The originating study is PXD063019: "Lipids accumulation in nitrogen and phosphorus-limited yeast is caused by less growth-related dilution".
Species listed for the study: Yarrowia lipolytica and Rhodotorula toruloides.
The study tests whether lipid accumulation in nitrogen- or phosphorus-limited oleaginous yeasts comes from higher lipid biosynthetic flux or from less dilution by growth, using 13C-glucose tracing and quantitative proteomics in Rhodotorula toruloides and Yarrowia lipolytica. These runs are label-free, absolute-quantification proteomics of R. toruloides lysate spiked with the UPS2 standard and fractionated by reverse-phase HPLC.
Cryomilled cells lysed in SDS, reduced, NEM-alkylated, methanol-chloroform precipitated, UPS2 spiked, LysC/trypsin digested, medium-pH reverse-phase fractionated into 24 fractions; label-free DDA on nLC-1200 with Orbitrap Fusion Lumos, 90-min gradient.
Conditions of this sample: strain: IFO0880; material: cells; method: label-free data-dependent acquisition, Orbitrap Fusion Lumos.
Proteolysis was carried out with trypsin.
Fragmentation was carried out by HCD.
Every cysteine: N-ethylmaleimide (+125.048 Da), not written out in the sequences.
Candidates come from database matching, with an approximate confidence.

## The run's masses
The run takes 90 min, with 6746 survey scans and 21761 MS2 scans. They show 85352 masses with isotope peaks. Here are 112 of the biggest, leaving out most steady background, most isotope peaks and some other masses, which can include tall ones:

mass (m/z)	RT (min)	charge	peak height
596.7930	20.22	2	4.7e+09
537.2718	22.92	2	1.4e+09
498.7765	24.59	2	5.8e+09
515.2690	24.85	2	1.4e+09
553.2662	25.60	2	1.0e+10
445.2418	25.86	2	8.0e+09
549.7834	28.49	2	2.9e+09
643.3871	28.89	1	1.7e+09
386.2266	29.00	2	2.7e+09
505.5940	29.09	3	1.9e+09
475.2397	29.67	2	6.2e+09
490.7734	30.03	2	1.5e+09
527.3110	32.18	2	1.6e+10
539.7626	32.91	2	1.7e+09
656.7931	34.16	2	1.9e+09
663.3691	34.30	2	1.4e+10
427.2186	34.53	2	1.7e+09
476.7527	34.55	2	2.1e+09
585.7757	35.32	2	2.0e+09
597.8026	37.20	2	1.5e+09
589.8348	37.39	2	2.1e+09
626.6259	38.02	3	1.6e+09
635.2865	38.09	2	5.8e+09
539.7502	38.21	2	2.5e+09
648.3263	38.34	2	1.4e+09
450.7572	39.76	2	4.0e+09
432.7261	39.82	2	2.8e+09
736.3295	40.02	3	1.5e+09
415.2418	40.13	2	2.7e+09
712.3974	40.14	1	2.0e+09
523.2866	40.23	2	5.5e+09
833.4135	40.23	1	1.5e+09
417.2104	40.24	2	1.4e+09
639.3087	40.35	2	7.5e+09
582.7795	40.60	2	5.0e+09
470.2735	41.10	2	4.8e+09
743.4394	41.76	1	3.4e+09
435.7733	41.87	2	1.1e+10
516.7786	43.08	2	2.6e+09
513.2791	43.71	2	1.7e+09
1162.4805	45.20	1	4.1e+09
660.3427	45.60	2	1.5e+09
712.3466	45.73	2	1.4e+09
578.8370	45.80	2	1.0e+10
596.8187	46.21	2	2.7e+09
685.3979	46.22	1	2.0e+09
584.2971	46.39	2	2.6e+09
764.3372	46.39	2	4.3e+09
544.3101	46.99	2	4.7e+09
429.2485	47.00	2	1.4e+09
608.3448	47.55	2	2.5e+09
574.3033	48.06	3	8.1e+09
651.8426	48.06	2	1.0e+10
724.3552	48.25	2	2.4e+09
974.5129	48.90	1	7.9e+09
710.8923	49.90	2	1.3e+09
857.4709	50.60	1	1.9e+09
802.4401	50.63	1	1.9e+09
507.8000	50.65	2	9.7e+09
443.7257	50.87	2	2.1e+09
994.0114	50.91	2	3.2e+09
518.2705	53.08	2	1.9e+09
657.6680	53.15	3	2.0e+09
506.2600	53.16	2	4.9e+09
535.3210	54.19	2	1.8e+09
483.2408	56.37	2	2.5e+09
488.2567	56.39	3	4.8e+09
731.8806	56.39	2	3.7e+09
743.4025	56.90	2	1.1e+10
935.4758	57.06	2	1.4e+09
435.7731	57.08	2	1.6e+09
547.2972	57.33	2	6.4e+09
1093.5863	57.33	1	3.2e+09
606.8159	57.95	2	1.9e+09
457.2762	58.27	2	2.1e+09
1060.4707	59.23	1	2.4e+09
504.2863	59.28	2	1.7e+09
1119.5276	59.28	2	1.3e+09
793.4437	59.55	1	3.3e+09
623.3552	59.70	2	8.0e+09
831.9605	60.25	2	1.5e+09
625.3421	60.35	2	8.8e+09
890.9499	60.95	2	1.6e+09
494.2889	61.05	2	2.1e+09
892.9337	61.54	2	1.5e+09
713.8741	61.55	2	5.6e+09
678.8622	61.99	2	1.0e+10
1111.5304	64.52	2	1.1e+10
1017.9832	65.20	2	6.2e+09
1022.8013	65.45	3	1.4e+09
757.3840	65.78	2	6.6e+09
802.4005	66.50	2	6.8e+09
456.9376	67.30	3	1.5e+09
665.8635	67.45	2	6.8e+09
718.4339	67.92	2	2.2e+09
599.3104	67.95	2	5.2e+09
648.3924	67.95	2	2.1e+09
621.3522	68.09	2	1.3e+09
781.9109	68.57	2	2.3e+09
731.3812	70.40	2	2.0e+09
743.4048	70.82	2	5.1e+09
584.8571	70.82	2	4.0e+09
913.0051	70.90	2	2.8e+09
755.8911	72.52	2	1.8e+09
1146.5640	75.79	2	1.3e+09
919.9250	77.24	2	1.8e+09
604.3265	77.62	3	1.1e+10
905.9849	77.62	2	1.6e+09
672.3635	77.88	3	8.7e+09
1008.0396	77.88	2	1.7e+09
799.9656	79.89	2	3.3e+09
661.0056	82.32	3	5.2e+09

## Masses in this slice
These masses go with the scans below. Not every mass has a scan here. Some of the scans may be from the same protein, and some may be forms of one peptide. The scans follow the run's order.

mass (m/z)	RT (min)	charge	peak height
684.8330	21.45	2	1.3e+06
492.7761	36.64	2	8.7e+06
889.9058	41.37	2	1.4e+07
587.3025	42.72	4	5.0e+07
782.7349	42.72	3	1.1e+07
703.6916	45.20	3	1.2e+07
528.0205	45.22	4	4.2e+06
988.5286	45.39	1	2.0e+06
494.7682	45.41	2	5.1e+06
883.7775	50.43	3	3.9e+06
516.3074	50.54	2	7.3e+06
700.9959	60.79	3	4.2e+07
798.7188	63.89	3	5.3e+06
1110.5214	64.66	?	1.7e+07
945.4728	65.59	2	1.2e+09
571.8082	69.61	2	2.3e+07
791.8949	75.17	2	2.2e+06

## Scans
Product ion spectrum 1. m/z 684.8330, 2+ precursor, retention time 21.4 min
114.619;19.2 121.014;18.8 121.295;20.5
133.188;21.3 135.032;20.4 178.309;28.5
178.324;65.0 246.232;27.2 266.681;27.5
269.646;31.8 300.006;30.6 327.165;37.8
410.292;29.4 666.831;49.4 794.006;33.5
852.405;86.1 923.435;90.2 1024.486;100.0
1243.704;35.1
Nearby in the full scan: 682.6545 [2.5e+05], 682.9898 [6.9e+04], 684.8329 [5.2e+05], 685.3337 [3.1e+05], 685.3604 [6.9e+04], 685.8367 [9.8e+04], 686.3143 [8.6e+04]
Assigned peaks: 327.165 is b4-H2O, 852.405 is y8, 923.435 is y9, 1024.486 is y10
Likeliest peptide: SGTVTASTSSTDVR
Match confidence: about even
Not ruled out: n/a
From: RHTO0S29e00562g1_1 (RHTO0S_29e00562g, A0A061BJT8), if the peptide is right

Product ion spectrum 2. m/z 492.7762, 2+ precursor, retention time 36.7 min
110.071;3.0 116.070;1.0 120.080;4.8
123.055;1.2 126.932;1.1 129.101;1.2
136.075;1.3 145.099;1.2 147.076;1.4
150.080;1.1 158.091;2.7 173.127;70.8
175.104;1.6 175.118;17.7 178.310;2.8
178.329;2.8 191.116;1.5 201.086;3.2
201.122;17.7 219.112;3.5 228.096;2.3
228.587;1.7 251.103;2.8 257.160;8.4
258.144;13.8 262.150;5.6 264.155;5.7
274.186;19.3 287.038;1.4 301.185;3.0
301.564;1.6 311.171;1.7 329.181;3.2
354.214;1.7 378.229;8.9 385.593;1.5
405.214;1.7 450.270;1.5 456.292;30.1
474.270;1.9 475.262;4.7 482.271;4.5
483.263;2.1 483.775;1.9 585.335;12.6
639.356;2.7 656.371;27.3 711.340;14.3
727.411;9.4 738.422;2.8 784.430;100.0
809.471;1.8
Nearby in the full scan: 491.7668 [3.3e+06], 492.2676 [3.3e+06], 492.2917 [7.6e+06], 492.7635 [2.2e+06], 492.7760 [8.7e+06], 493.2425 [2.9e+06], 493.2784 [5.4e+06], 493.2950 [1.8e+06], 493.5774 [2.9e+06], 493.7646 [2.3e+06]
Assigned peaks: 158.091 is y1-NH3, 173.127 is a2, 175.118 is y1, 201.086 is int. AE, 201.122 is b2, 258.144 is b3, 301.185 is a4, 311.171 is b4-H2O, 329.181 is b4, 456.292 is y4, 483.775 is parent-H2O^2, 585.335 is y5, 656.371 is y6, 727.411 is y7, 784.430 is y8
Likeliest peptide: SLGAAEPLAR
Match confidence: almost certain
Not ruled out: n/a
From: PHD-type domain-containing protein (FGENESH: predicted gene_7.287, A0A0K3CLF5)

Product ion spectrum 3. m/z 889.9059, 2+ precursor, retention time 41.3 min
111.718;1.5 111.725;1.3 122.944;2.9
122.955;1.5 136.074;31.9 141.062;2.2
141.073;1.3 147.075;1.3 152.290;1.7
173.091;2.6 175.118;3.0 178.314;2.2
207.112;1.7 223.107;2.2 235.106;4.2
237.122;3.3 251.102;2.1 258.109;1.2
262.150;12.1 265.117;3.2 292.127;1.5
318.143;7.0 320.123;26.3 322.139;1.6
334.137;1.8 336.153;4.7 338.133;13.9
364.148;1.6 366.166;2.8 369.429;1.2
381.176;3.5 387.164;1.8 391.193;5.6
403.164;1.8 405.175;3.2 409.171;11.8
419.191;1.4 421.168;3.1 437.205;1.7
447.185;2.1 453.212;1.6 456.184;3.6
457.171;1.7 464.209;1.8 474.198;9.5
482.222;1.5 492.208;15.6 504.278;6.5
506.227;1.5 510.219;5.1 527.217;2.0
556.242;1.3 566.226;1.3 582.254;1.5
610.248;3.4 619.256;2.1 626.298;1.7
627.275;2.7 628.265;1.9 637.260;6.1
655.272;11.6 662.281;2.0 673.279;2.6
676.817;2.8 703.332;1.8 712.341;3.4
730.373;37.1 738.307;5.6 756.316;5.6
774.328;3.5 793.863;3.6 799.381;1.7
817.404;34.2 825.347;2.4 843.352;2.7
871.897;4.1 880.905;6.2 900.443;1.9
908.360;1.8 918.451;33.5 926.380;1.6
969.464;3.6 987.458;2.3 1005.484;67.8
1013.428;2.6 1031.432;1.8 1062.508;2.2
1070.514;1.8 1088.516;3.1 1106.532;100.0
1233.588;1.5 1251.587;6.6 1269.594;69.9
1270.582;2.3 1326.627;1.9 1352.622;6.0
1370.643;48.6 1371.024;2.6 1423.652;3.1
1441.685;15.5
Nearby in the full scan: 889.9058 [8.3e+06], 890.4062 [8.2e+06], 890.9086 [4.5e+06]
Assigned peaks: 136.074 is imm. Y, 147.075 is a2, 173.091 is int. AT, 175.118 is y1, 207.112 is int. YA-CO, 223.107 is int. SY-CO, 235.106 is int. YA, 237.122 is int. TY-CO, 251.102 is int. SY, 262.150 is y2, 265.117 is int. TY, 318.143 is int. YAT-H2O, 320.123 is b3-H2O, 322.139 is int. SYA, 336.153 is int. YAT, 338.133 is b3, 366.166 is int. TYT, 381.176 is a4, 391.193 is y3, 409.171 is b4, 437.205 is int. ATYT, 482.222 is a5, 492.208 is b5-H2O, 504.278 is y4, 510.219 is b5, 626.298 is y11-H2O^2, 655.272 is b6-H2O, 673.279 is b6, 676.817 is y12-H2O^2, 712.341 is y13-H2O^2, 730.373 is y6, 756.316 is b7-H2O, 774.328 is b7, 793.863 is y14-H2O^2, 817.404 is y7, 843.352 is b8-H2O, 880.905 is parent-H2O^2, 900.443 is y8-H2O, 918.451 is y8, 1005.484 is y9, 1031.432 is b10-H2O, 1088.516 is y10-H2O, 1106.532 is y10, 1251.587 is y11-H2O, 1269.594 is y11, 1352.622 is y12-H2O, 1370.643 is y12, 1441.685 is y13
Likeliest peptide: SSYATYTSTSPELESR
Match confidence: almost certain
Not ruled out: n/a
From: PCI domain-containing protein (FGENESH: predicted gene_11.246, A0A0K3CJN9)

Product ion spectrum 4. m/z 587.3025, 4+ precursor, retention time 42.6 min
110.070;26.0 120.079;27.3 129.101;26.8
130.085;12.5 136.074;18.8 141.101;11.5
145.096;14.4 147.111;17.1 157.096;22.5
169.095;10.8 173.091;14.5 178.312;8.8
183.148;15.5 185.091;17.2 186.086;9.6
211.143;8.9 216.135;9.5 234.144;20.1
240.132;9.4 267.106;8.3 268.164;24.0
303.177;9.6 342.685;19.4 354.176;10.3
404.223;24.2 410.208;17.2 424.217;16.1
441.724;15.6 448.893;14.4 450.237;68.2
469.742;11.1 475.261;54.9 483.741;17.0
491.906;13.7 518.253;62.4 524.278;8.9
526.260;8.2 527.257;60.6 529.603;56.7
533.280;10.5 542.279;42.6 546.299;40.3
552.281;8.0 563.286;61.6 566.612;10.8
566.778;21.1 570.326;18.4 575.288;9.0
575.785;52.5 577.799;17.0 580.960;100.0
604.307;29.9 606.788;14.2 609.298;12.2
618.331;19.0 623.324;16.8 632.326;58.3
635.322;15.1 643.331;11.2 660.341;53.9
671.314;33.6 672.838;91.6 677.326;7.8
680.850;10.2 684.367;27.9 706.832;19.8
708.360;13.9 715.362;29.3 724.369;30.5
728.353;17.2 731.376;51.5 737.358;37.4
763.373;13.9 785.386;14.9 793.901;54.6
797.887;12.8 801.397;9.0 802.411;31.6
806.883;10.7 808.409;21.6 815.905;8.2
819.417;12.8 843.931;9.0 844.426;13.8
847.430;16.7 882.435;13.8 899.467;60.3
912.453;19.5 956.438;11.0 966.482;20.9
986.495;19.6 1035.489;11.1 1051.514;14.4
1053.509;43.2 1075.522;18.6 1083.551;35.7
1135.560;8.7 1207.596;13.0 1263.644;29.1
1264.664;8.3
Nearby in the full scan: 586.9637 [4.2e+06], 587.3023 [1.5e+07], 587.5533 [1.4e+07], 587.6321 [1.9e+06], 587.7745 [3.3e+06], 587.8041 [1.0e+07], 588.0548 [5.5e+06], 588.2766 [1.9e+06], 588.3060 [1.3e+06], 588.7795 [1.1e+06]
Assigned peaks: 110.070 is imm. H, 120.079 is imm. F, 141.101 is int. PA-CO, 145.096 is int. AT-CO, 157.096 is int. SP-CO, 169.095 is int. PA, 173.091 is int. AT, 183.148 is int. PL-CO, 185.091 is int. SP, 186.086 is int. AN, 211.143 is int. PL, 240.132 is int. PAA, 303.177 is y2, 354.176 is int. PAAN, 404.223 is y3, 410.208 is b9^2, 424.217 is int. PSPAA, 441.724 is y9-NH3^2, 450.237 is y9^2, 475.261 is y4, 483.741 is b10^2, 518.253 is b11-H2O^2, 527.257 is b11^2, 533.280 is y11-H2O^2, 542.279 is y11^2, 546.299 is y5, 566.778 is b12-H2O^2, 575.785 is b12^2, 623.324 is b13-H2O^2, 632.326 is b13^2, 635.322 is b7, 660.341 is y6, 680.850 is b14^2, 724.369 is b15^2, 731.376 is y7, 785.386 is y8-NH3, 801.397 is b9-H2O, 802.411 is y8, 808.409 is b17^2, 819.417 is b9, 843.931 is b18^2, 844.426 is b18^2+i, 847.430 is y17-H2O^2, 882.435 is y9-NH3, 899.467 is y9, 966.482 is b10, 986.495 is y10, 1035.489 is b11-H2O, 1053.509 is b11, 1083.551 is y11, 1263.644 is b13
Likeliest peptide: KPGHAGSPSFSPLPSPAANAATQR
Match confidence: almost certain
Not ruled out: n/a
From: PHD-type domain-containing protein (FGENESH: predicted gene_7.287, A0A0K3CLF5)

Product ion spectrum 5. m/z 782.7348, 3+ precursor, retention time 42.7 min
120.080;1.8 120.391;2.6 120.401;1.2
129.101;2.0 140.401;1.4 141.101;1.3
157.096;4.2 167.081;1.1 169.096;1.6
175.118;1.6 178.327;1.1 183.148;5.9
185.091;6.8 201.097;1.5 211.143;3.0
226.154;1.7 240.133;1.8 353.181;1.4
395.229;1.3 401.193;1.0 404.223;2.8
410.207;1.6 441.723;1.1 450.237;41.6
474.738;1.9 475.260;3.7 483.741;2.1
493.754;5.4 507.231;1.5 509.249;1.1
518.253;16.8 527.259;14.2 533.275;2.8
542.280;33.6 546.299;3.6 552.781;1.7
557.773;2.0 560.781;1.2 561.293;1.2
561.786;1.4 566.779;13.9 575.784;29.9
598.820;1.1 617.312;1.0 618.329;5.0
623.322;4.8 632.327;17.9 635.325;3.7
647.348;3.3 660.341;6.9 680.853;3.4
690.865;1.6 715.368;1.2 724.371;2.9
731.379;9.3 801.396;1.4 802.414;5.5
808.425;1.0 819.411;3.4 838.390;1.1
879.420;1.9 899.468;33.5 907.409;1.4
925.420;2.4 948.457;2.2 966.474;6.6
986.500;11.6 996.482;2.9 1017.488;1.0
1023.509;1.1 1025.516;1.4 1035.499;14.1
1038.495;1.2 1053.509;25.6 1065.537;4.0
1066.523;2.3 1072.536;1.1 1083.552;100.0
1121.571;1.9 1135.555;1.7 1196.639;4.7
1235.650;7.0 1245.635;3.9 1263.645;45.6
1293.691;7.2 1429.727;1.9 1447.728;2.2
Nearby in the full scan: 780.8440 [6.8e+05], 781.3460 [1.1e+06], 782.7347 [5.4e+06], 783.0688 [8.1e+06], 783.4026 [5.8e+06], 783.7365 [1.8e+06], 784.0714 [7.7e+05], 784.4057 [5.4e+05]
The same neutral mass as scan 4, at another charge and at about the same time. Recurring here: scan 4's y6, y7, y8, y9, y9^2, y10, y11 and y11^2.
Assigned peaks: 120.080 is imm. F, 141.101 is int. PA-CO, 157.096 is int. SP-CO, 167.081 is int. SP-H2O, 169.096 is int. PA, 175.118 is y1, 183.148 is int. PL-CO, 185.091 is int. SP, 211.143 is int. PL, 226.154 is b2, 240.133 is int. PAA, 353.181 is int. PSPA, 395.229 is int. SPLP, 404.223 is y3, 410.207 is b9^2, 441.723 is y9-NH3^2, 450.237 is y9^2, 474.738 is b10-H2O^2, 475.260 is y4, 483.741 is b10^2, 493.754 is y10^2, 507.231 is int. PGHAGS, 518.253 is b11-H2O^2, 527.259 is b11^2, 533.275 is y11-H2O^2, 542.280 is y11^2, 546.299 is y5, 566.779 is b12-H2O^2, 575.784 is b12^2, 598.820 is y12^2, 617.312 is b7-H2O, 623.322 is b13-H2O^2, 632.327 is b13^2, 635.325 is b7, 647.348 is y13^2, 660.341 is y6, 680.853 is b14^2, 690.865 is y14^2, 715.368 is b15-H2O^2, 724.371 is b15^2, 731.379 is y7, 801.396 is b9-H2O, 802.414 is y8, 819.411 is b9, 899.468 is y9, 966.474 is b10, 986.500 is y10, 1023.509 is y21-H2O^2, 1025.516 is a11, 1035.499 is b11-H2O, 1053.509 is b11, 1065.537 is y11-H2O, 1066.523 is y11-NH3, 1083.552 is y11, 1196.639 is y12, 1235.650 is a13, 1245.635 is b13-H2O, 1263.645 is b13, 1293.691 is y13, 1429.727 is b15-H2O, 1447.728 is b15
Likeliest peptide: KPGHAGSPSFSPLPSPAANAATQR
Match confidence: almost certain
Not ruled out: n/a
From: PHD-type domain-containing protein (FGENESH: predicted gene_7.287, A0A0K3CLF5)

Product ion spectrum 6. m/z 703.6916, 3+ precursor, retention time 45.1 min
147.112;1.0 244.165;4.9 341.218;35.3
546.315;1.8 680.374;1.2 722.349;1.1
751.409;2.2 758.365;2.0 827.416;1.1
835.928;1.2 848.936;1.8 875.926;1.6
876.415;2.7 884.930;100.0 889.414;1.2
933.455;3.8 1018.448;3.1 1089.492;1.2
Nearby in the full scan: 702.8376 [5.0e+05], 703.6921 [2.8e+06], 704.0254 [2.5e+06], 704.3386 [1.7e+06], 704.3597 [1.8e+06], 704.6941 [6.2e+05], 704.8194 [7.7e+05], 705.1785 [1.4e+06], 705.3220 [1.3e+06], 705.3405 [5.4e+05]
Assigned peaks: 147.112 is y1, 244.165 is y2, 341.218 is y3, 546.315 is y10^2, 680.374 is int. PTRPLD, 722.349 is b12^2, 758.365 is b6, 827.416 is b14^2, 875.926 is b15-H2O^2, 876.415 is b15-NH3^2, 884.930 is b15^2, 889.414 is b7, 933.455 is b16^2, 1018.448 is b8, 1089.492 is b9
Likeliest peptide: RTEEIEMEAPTRPLDPPK
Match confidence: almost certain
Not ruled out: n/a
From: Citrate transporter-like domain-containing protein (Rt10032_c06g2843, A0A511KFX5)

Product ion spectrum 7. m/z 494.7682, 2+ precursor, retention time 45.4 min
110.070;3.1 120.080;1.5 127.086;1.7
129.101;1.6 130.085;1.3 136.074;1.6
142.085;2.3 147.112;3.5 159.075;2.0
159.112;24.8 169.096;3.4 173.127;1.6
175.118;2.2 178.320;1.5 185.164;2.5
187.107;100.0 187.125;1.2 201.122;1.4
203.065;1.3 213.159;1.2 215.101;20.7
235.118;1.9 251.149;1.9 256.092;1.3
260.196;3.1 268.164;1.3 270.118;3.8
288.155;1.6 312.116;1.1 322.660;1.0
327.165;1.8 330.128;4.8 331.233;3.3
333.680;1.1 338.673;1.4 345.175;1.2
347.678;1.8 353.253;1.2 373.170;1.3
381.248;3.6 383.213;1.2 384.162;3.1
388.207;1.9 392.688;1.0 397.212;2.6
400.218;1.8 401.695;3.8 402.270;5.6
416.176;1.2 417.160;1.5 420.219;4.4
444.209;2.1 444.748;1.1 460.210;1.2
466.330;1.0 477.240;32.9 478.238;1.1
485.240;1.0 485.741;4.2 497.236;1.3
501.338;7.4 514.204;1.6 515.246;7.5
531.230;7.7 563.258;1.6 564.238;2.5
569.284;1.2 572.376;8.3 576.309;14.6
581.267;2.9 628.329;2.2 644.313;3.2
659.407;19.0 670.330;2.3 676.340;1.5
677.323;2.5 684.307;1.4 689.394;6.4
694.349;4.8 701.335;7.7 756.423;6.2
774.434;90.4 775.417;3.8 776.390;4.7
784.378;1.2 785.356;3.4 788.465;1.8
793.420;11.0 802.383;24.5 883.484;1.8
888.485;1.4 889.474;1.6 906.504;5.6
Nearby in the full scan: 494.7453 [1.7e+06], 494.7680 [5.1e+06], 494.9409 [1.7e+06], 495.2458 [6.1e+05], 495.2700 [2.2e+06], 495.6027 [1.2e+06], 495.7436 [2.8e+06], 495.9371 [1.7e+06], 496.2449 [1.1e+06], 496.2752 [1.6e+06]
Assigned peaks: 129.101 is y1-H2O, 130.085 is y1-NH3, 147.112 is y1, 159.075 is int. SA, 187.107 is a2, 203.065 is int. N(+0.98)S, 215.101 is b2, 260.196 is y2, 312.116 is b3-H2O, 330.128 is b3, 331.233 is y3, 373.170 is int. VN(+0.98)SA, 402.270 is y4, 417.160 is b4, 501.338 is y5, 572.376 is y6, 659.407 is y7, 756.423 is y8-H2O, 774.434 is y8
Likeliest peptide: DVN(+0.98)SAVAAIK
Match confidence: almost certain
Not ruled out: n/a
From: Tubulin alpha chain (FGENESH: predicted gene_11.138, A0A0K3CRK8)

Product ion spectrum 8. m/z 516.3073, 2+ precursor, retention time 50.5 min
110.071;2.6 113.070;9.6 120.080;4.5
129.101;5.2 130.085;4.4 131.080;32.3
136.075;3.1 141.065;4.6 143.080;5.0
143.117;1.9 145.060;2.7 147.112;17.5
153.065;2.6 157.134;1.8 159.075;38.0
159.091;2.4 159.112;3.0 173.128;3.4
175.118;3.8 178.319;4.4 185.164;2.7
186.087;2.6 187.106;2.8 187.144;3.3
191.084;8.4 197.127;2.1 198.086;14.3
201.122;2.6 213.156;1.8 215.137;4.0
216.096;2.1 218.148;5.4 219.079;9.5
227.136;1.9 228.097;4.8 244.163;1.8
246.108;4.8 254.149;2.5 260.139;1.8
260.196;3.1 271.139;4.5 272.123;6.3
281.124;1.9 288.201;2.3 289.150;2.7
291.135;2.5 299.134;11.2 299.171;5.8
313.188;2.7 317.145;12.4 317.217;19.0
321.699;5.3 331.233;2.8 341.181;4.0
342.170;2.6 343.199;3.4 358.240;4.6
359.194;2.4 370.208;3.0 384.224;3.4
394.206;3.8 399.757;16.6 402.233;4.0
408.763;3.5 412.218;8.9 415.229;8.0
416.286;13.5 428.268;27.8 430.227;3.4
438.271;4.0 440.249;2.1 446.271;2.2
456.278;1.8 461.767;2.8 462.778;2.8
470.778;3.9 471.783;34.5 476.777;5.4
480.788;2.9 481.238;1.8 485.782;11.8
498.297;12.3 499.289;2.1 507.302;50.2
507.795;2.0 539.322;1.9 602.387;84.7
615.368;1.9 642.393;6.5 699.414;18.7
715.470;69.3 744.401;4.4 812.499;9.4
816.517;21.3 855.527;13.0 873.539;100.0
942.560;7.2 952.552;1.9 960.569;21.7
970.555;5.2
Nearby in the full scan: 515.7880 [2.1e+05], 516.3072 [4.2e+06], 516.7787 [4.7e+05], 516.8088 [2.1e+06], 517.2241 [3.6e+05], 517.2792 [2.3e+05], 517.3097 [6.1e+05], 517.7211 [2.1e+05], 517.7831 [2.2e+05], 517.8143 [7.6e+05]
Assigned peaks: 129.101 is y1-H2O, 130.085 is y1-NH3, 131.080 is a2, 141.065 is b2-H2O, 145.060 is int. SG, 147.112 is y1, 159.075 is b2, 159.112 is int. SV-CO, 173.128 is int. LS-CO, 187.106 is int. SV, 187.144 is int. TL-CO, 197.127 is int. TL-H2O, 198.086 is b3-H2O, 201.122 is int. LS, 215.137 is int. TL, 216.096 is b3, 228.097 is int. SGT-H2O, 246.108 is int. SGT, 260.196 is y2, 289.150 is a4, 299.134 is b4-H2O, 317.145 is b4, 317.217 is y3, 343.199 is int. SVVG, 358.240 is y7^2, 359.194 is int. SGTL, 399.757 is y8-H2O^2, 402.233 is a5, 408.763 is y8^2, 412.218 is b5-H2O, 416.286 is y4, 428.268 is y9-H2O^2, 430.227 is b5, 471.783 is y10-H2O^2, 480.788 is y10^2, 507.302 is parent-H2O^2, 507.795 is parent-NH3^2, 602.387 is y6, 715.470 is y7, 816.517 is y8, 855.527 is y9-H2O, 873.539 is y9, 942.560 is y10-H2O, 960.569 is y10
Likeliest peptide: ASGTLSVVGIK
Match confidence: almost certain
Not ruled out: n/a
From: Lactonase, 7-bladed beta-propeller-domain containing protein (FGENESH: predicted gene_5.337, A0A0K3CI89)

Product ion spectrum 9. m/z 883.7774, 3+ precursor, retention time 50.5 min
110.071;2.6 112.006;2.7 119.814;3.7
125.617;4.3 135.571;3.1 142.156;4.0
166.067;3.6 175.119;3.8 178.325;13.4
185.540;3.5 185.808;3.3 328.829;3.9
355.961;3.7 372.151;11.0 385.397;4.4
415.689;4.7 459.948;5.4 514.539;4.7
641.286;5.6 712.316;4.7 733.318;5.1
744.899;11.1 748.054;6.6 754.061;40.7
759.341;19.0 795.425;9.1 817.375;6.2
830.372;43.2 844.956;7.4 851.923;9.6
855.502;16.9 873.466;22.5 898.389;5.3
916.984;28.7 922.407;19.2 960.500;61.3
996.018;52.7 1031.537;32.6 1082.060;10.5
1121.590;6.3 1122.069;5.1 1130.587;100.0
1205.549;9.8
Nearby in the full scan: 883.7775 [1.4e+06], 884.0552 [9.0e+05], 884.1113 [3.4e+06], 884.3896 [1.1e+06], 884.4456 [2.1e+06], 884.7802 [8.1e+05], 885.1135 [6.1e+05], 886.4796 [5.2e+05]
Assigned peaks: 175.119 is y1, 372.151 is b5-H2O, 641.286 is b8-H2O, 744.899 is y15^2, 795.425 is y16^2, 817.375 is b10, 844.956 is y17^2, 873.466 is y18^2, 916.984 is y19^2, 960.500 is y20^2, 996.018 is y21^2, 1031.537 is y22^2, 1082.060 is y23^2, 1121.590 is y24-H2O^2, 1122.069 is y24-NH3^2, 1130.587 is y24^2
Likeliest peptide: SASGSPTAASSGVTPFASATRPGSAASLR
Match confidence: highly likely
Not ruled out: n/a
From: separase (AAT19DRAFT_12174, A0A2T0AFF9)

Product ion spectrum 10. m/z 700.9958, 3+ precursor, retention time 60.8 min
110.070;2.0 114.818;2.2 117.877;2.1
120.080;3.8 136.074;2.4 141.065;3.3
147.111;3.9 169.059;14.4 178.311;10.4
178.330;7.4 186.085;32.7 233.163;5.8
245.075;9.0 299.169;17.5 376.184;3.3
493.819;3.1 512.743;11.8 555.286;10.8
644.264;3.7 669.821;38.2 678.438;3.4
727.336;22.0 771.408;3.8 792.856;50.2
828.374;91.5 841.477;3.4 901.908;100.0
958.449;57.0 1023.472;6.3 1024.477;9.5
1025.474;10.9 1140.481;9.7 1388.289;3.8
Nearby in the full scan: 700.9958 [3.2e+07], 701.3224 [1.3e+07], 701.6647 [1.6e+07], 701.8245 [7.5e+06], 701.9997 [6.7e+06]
Assigned peaks: 120.080 is imm. F, 136.074 is imm. Y, 169.059 is b2-NH3, 186.085 is b2, 245.075 is int. DE, 299.169 is b3, 555.286 is y10^2, 669.821 is y13^2, 727.336 is y14^2, 792.856 is y15^2, 828.374 is y16^2, 901.908 is y17^2, 958.449 is y18^2
Likeliest peptide: GQLFAMDGGDEAVSYATGRR
Match confidence: highly likely
Not ruled out: n/a
From: PCI domain-containing protein (FGENESH: predicted gene_11.246, A0A0K3CJN9)

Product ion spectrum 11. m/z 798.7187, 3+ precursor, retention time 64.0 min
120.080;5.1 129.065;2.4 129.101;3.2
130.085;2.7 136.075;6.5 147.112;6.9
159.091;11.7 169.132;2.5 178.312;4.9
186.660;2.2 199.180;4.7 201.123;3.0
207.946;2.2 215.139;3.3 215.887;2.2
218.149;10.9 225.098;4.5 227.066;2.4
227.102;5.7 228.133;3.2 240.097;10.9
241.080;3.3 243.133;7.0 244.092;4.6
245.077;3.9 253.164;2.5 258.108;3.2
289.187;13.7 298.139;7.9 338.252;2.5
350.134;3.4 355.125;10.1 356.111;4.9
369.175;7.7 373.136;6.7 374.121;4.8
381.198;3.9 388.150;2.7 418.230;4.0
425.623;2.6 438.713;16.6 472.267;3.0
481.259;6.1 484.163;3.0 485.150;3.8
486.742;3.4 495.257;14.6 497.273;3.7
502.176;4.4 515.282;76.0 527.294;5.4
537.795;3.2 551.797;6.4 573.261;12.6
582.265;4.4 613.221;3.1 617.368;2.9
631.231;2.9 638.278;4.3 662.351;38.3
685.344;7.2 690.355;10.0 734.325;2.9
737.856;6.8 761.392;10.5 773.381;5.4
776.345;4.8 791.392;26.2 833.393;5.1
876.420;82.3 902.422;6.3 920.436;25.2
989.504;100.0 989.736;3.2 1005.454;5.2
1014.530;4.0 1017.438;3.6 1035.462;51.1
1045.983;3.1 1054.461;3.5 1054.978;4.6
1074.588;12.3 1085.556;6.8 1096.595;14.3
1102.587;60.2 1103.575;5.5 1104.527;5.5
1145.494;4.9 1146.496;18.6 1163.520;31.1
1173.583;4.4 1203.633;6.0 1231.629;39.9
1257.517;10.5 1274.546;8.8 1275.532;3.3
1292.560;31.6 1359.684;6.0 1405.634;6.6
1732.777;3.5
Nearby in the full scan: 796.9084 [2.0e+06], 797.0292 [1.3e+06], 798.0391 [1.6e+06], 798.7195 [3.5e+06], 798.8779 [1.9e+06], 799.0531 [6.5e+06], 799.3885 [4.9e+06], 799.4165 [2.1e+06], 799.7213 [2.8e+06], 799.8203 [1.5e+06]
Assigned peaks: 120.080 is imm. F, 129.101 is y1-H2O, 130.085 is y1-NH3, 136.075 is imm. Y, 147.112 is y1, 201.123 is y2-NH3, 215.139 is int. LE-CO, 218.149 is y2, 227.066 is int. DE-H2O, 227.102 is int. PE, 240.097 is int. EQ-H2O, 243.133 is int. LE, 244.092 is int. QD, 245.077 is int. DE, 253.164 is b2-NH3, 258.108 is int. EQ, 289.187 is y3, 298.139 is int. PEA, 350.134 is int. YAD, 355.125 is int. EQD-H2O, 356.111 is int. DEE-H2O, 369.175 is int. PEAA, 373.136 is int. EQD, 374.121 is int. DEE, 381.198 is b6^2, 418.230 is y4, 438.713 is b7^2, 486.742 is b8-NH3^2, 495.257 is b8^2, 497.273 is y5-H2O, 502.176 is int. EQDE, 515.282 is y5, 527.294 is b4, 551.797 is b9^2, 573.261 is y10-H2O^2, 582.265 is y10^2, 638.278 is y11-NH3^2, 662.351 is y6, 690.355 is b5, 737.856 is b12^2, 761.392 is b6, 773.381 is y7-H2O, 791.392 is y7, 876.420 is b7, 902.422 is y8-H2O, 920.436 is y8, 989.504 is b8, 1035.462 is y9, 1054.461 is y18-NH3^2, 1074.588 is a9, 1085.556 is b9-NH3, 1102.587 is b9, 1146.496 is y10-NH3, 1163.520 is y10, 1203.633 is a10, 1231.629 is b10, 1274.546 is y11-H2O, 1275.532 is y11-NH3, 1292.560 is y11, 1359.684 is b11, 1405.634 is y12
Likeliest peptide: LREQYADLLEQDEEFPEAAK
Match confidence: almost certain
Not ruled out: n/a
From: PCI domain-containing protein (FGENESH: predicted gene_11.246, A0A0K3CJN9)

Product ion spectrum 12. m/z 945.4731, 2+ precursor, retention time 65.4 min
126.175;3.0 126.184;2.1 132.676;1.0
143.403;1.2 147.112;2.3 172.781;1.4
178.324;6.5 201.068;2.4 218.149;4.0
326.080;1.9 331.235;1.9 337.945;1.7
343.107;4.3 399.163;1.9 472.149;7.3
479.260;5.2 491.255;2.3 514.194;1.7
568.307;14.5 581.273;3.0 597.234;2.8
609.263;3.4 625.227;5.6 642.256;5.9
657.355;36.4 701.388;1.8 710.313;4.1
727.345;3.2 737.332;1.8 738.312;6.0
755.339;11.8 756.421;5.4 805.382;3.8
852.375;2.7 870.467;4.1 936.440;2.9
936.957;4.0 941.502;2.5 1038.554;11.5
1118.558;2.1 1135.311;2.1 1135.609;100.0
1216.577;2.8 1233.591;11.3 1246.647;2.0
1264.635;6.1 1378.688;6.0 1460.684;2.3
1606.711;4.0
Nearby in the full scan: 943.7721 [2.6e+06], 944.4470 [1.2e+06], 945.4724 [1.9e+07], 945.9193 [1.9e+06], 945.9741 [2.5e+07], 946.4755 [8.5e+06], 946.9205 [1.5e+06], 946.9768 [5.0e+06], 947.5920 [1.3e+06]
Assigned peaks: 147.112 is y1, 218.149 is y2, 331.235 is y3, 343.107 is int. CN, 472.149 is int. CNE, 479.260 is int. PPANV, 568.307 is y12^2, 609.263 is b5-NH3, 657.355 is y7, 727.345 is a6, 737.332 is b6-H2O, 738.312 is b6-NH3, 755.339 is b6, 756.421 is y8, 870.467 is y9, 936.957 is parent-NH3^2, 941.502 is y10, 1038.554 is y11, 1135.609 is y12, 1216.577 is b11-NH3, 1233.591 is b11, 1246.647 is y13-H2O, 1264.635 is y13, 1378.688 is y14
Likeliest peptide: LGICNEPPANVPGGDLAK
Match confidence: almost certain
Not ruled out: n/a
From: Tubulin alpha chain (FGENESH: predicted gene_11.138, A0A0K3CRK8)

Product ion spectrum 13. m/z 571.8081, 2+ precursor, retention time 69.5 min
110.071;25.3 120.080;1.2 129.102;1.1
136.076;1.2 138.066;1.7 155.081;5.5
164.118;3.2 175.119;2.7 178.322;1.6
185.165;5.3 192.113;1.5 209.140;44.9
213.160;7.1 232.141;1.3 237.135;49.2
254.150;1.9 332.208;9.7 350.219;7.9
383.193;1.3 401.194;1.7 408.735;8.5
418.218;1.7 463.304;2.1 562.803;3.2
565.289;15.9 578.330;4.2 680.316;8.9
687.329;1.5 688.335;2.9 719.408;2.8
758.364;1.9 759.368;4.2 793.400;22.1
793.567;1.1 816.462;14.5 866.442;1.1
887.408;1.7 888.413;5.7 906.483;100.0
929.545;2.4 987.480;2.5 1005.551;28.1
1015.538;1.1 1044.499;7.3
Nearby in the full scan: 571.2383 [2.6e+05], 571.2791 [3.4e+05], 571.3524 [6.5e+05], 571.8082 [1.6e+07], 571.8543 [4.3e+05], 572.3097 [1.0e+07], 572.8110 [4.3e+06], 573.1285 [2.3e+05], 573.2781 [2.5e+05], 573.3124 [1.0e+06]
Assigned peaks: 110.071 is imm. H, 120.080 is imm. F, 175.119 is y1, 185.165 is int. VI-CO, 209.140 is a2, 213.160 is int. VI, 232.141 is y2, 237.135 is b2, 332.208 is b3-H2O, 350.219 is b3, 401.194 is y3-NH3, 418.218 is y3, 463.304 is b4, 562.803 is parent-H2O^2, 565.289 is y4, 578.330 is b5, 680.316 is y5, 793.400 is y6, 906.483 is y7, 1005.551 is y8
Likeliest peptide: HVILDFWGR
Match confidence: almost certain
Not ruled out: n/a
From: PHD-type domain-containing protein (FGENESH: predicted gene_7.287, A0A0K3CLF5)

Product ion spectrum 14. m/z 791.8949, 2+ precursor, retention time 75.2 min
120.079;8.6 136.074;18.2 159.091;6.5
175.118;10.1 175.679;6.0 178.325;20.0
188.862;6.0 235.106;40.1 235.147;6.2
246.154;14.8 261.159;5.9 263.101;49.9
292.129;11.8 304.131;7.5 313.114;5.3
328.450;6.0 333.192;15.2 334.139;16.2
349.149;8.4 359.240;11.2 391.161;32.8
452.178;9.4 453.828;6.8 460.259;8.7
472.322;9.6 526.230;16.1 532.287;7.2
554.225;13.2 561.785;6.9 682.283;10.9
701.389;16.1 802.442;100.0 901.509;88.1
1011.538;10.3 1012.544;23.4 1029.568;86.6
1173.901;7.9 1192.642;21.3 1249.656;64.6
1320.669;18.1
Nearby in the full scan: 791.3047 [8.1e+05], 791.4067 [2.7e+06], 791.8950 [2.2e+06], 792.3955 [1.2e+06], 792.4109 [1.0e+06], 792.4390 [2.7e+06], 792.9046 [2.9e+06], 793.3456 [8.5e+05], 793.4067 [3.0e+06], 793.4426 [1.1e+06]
Assigned peaks: 120.079 is imm. F, 136.074 is imm. Y, 175.118 is y1, 235.106 is a2, 246.154 is y2, 263.101 is b2, 292.129 is int. YQ, 334.139 is b3, 349.149 is int. GYQ, 359.240 is y3, 391.161 is b4, 472.322 is y4, 526.230 is a5, 554.225 is b5, 682.283 is b6, 701.389 is y6, 802.442 is y7, 901.509 is y8, 1012.544 is y9-NH3, 1029.568 is y9, 1192.642 is y10, 1249.656 is y11, 1320.669 is y12
Likeliest peptide: DFAGYQVTNDLLAR
Match confidence: almost certain
Not ruled out: n/a
From: ornithine carbamoyltransferase (AAT19DRAFT_13302, A0A2T0AE55)

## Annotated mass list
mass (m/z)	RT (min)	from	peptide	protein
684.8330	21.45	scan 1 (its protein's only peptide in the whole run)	SGTVTASTSSTDVR (uncertain)	RHTO0S29e00562g1_1 (A0A061BJT8), if the peptide is right (rests on one peptide)
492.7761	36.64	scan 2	SLGAAEPLAR	PHD-type domain-containing protein (A0A0K3CLF5)
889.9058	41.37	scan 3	SSYATYTSTSPELESR	PCI domain-containing protein (A0A0K3CJN9)
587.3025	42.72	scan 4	KPGHAGSPSFSPLPSPAANAATQR	PHD-type domain-containing protein (A0A0K3CLF5)
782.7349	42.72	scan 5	KPGHAGSPSFSPLPSPAANAATQR	PHD-type domain-containing protein (A0A0K3CLF5)
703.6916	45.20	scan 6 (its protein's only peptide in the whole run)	RTEEIEMEAPTRPLDPPK	Citrate transporter-like domain-containing protein (A0A511KFX5) (rests on one peptide)
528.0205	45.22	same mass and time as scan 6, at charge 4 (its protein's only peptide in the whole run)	RTEEIEMEAPTRPLDPPK	Citrate transporter-like domain-containing protein (A0A511KFX5) (rests on one peptide)
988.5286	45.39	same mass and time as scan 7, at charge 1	DVN(+0.98)SAVAAIK	Tubulin alpha chain (A0A0K3CRK8)
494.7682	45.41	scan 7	DVN(+0.98)SAVAAIK	Tubulin alpha chain (A0A0K3CRK8)
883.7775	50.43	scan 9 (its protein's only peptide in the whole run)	SASGSPTAASSGVTPFASATRPGSAASLR	separase (A0A2T0AFF9) (rests on one peptide)
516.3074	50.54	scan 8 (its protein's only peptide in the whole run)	ASGTLSVVGIK	Lactonase, 7-bladed beta-propeller-domain containing protein (A0A0K3CI89) (rests on one peptide)
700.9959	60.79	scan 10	GQLFAMDGGDEAVSYATGRR	PCI domain-containing protein (A0A0K3CJN9)
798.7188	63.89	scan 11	LREQYADLLEQDEEFPEAAK	PCI domain-containing protein (A0A0K3CJN9)
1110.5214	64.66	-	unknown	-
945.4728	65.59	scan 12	LGICNEPPANVPGGDLAK	Tubulin alpha chain (A0A0K3CRK8)
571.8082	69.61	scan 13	HVILDFWGR	PHD-type domain-containing protein (A0A0K3CLF5)
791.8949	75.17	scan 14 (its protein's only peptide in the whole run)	DFAGYQVTNDLLAR	ornithine carbamoyltransferase (A0A2T0AE55) (rests on one peptide)

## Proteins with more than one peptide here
- Scans 2, 4, 5 and 13: 3 peptides of PHD-type domain-containing protein (FGENESH: predicted gene_7.287, A0A0K3CLF5). These scans cover residues 83-92, 373-381 and 614-637 of its 767 residues.
- Scans 3, 10 and 11: 3 peptides of PCI domain-containing protein (FGENESH: predicted gene_11.246, A0A0K3CJN9). These scans cover residues 522-537, 794-813 and 1095-1114 of its 1445 residues.
- Scans 7 and 12: 2 peptides of Tubulin alpha chain (FGENESH: predicted gene_11.138, A0A0K3CRK8). These scans cover residues 328-337 and 354-371 of its 448 residues.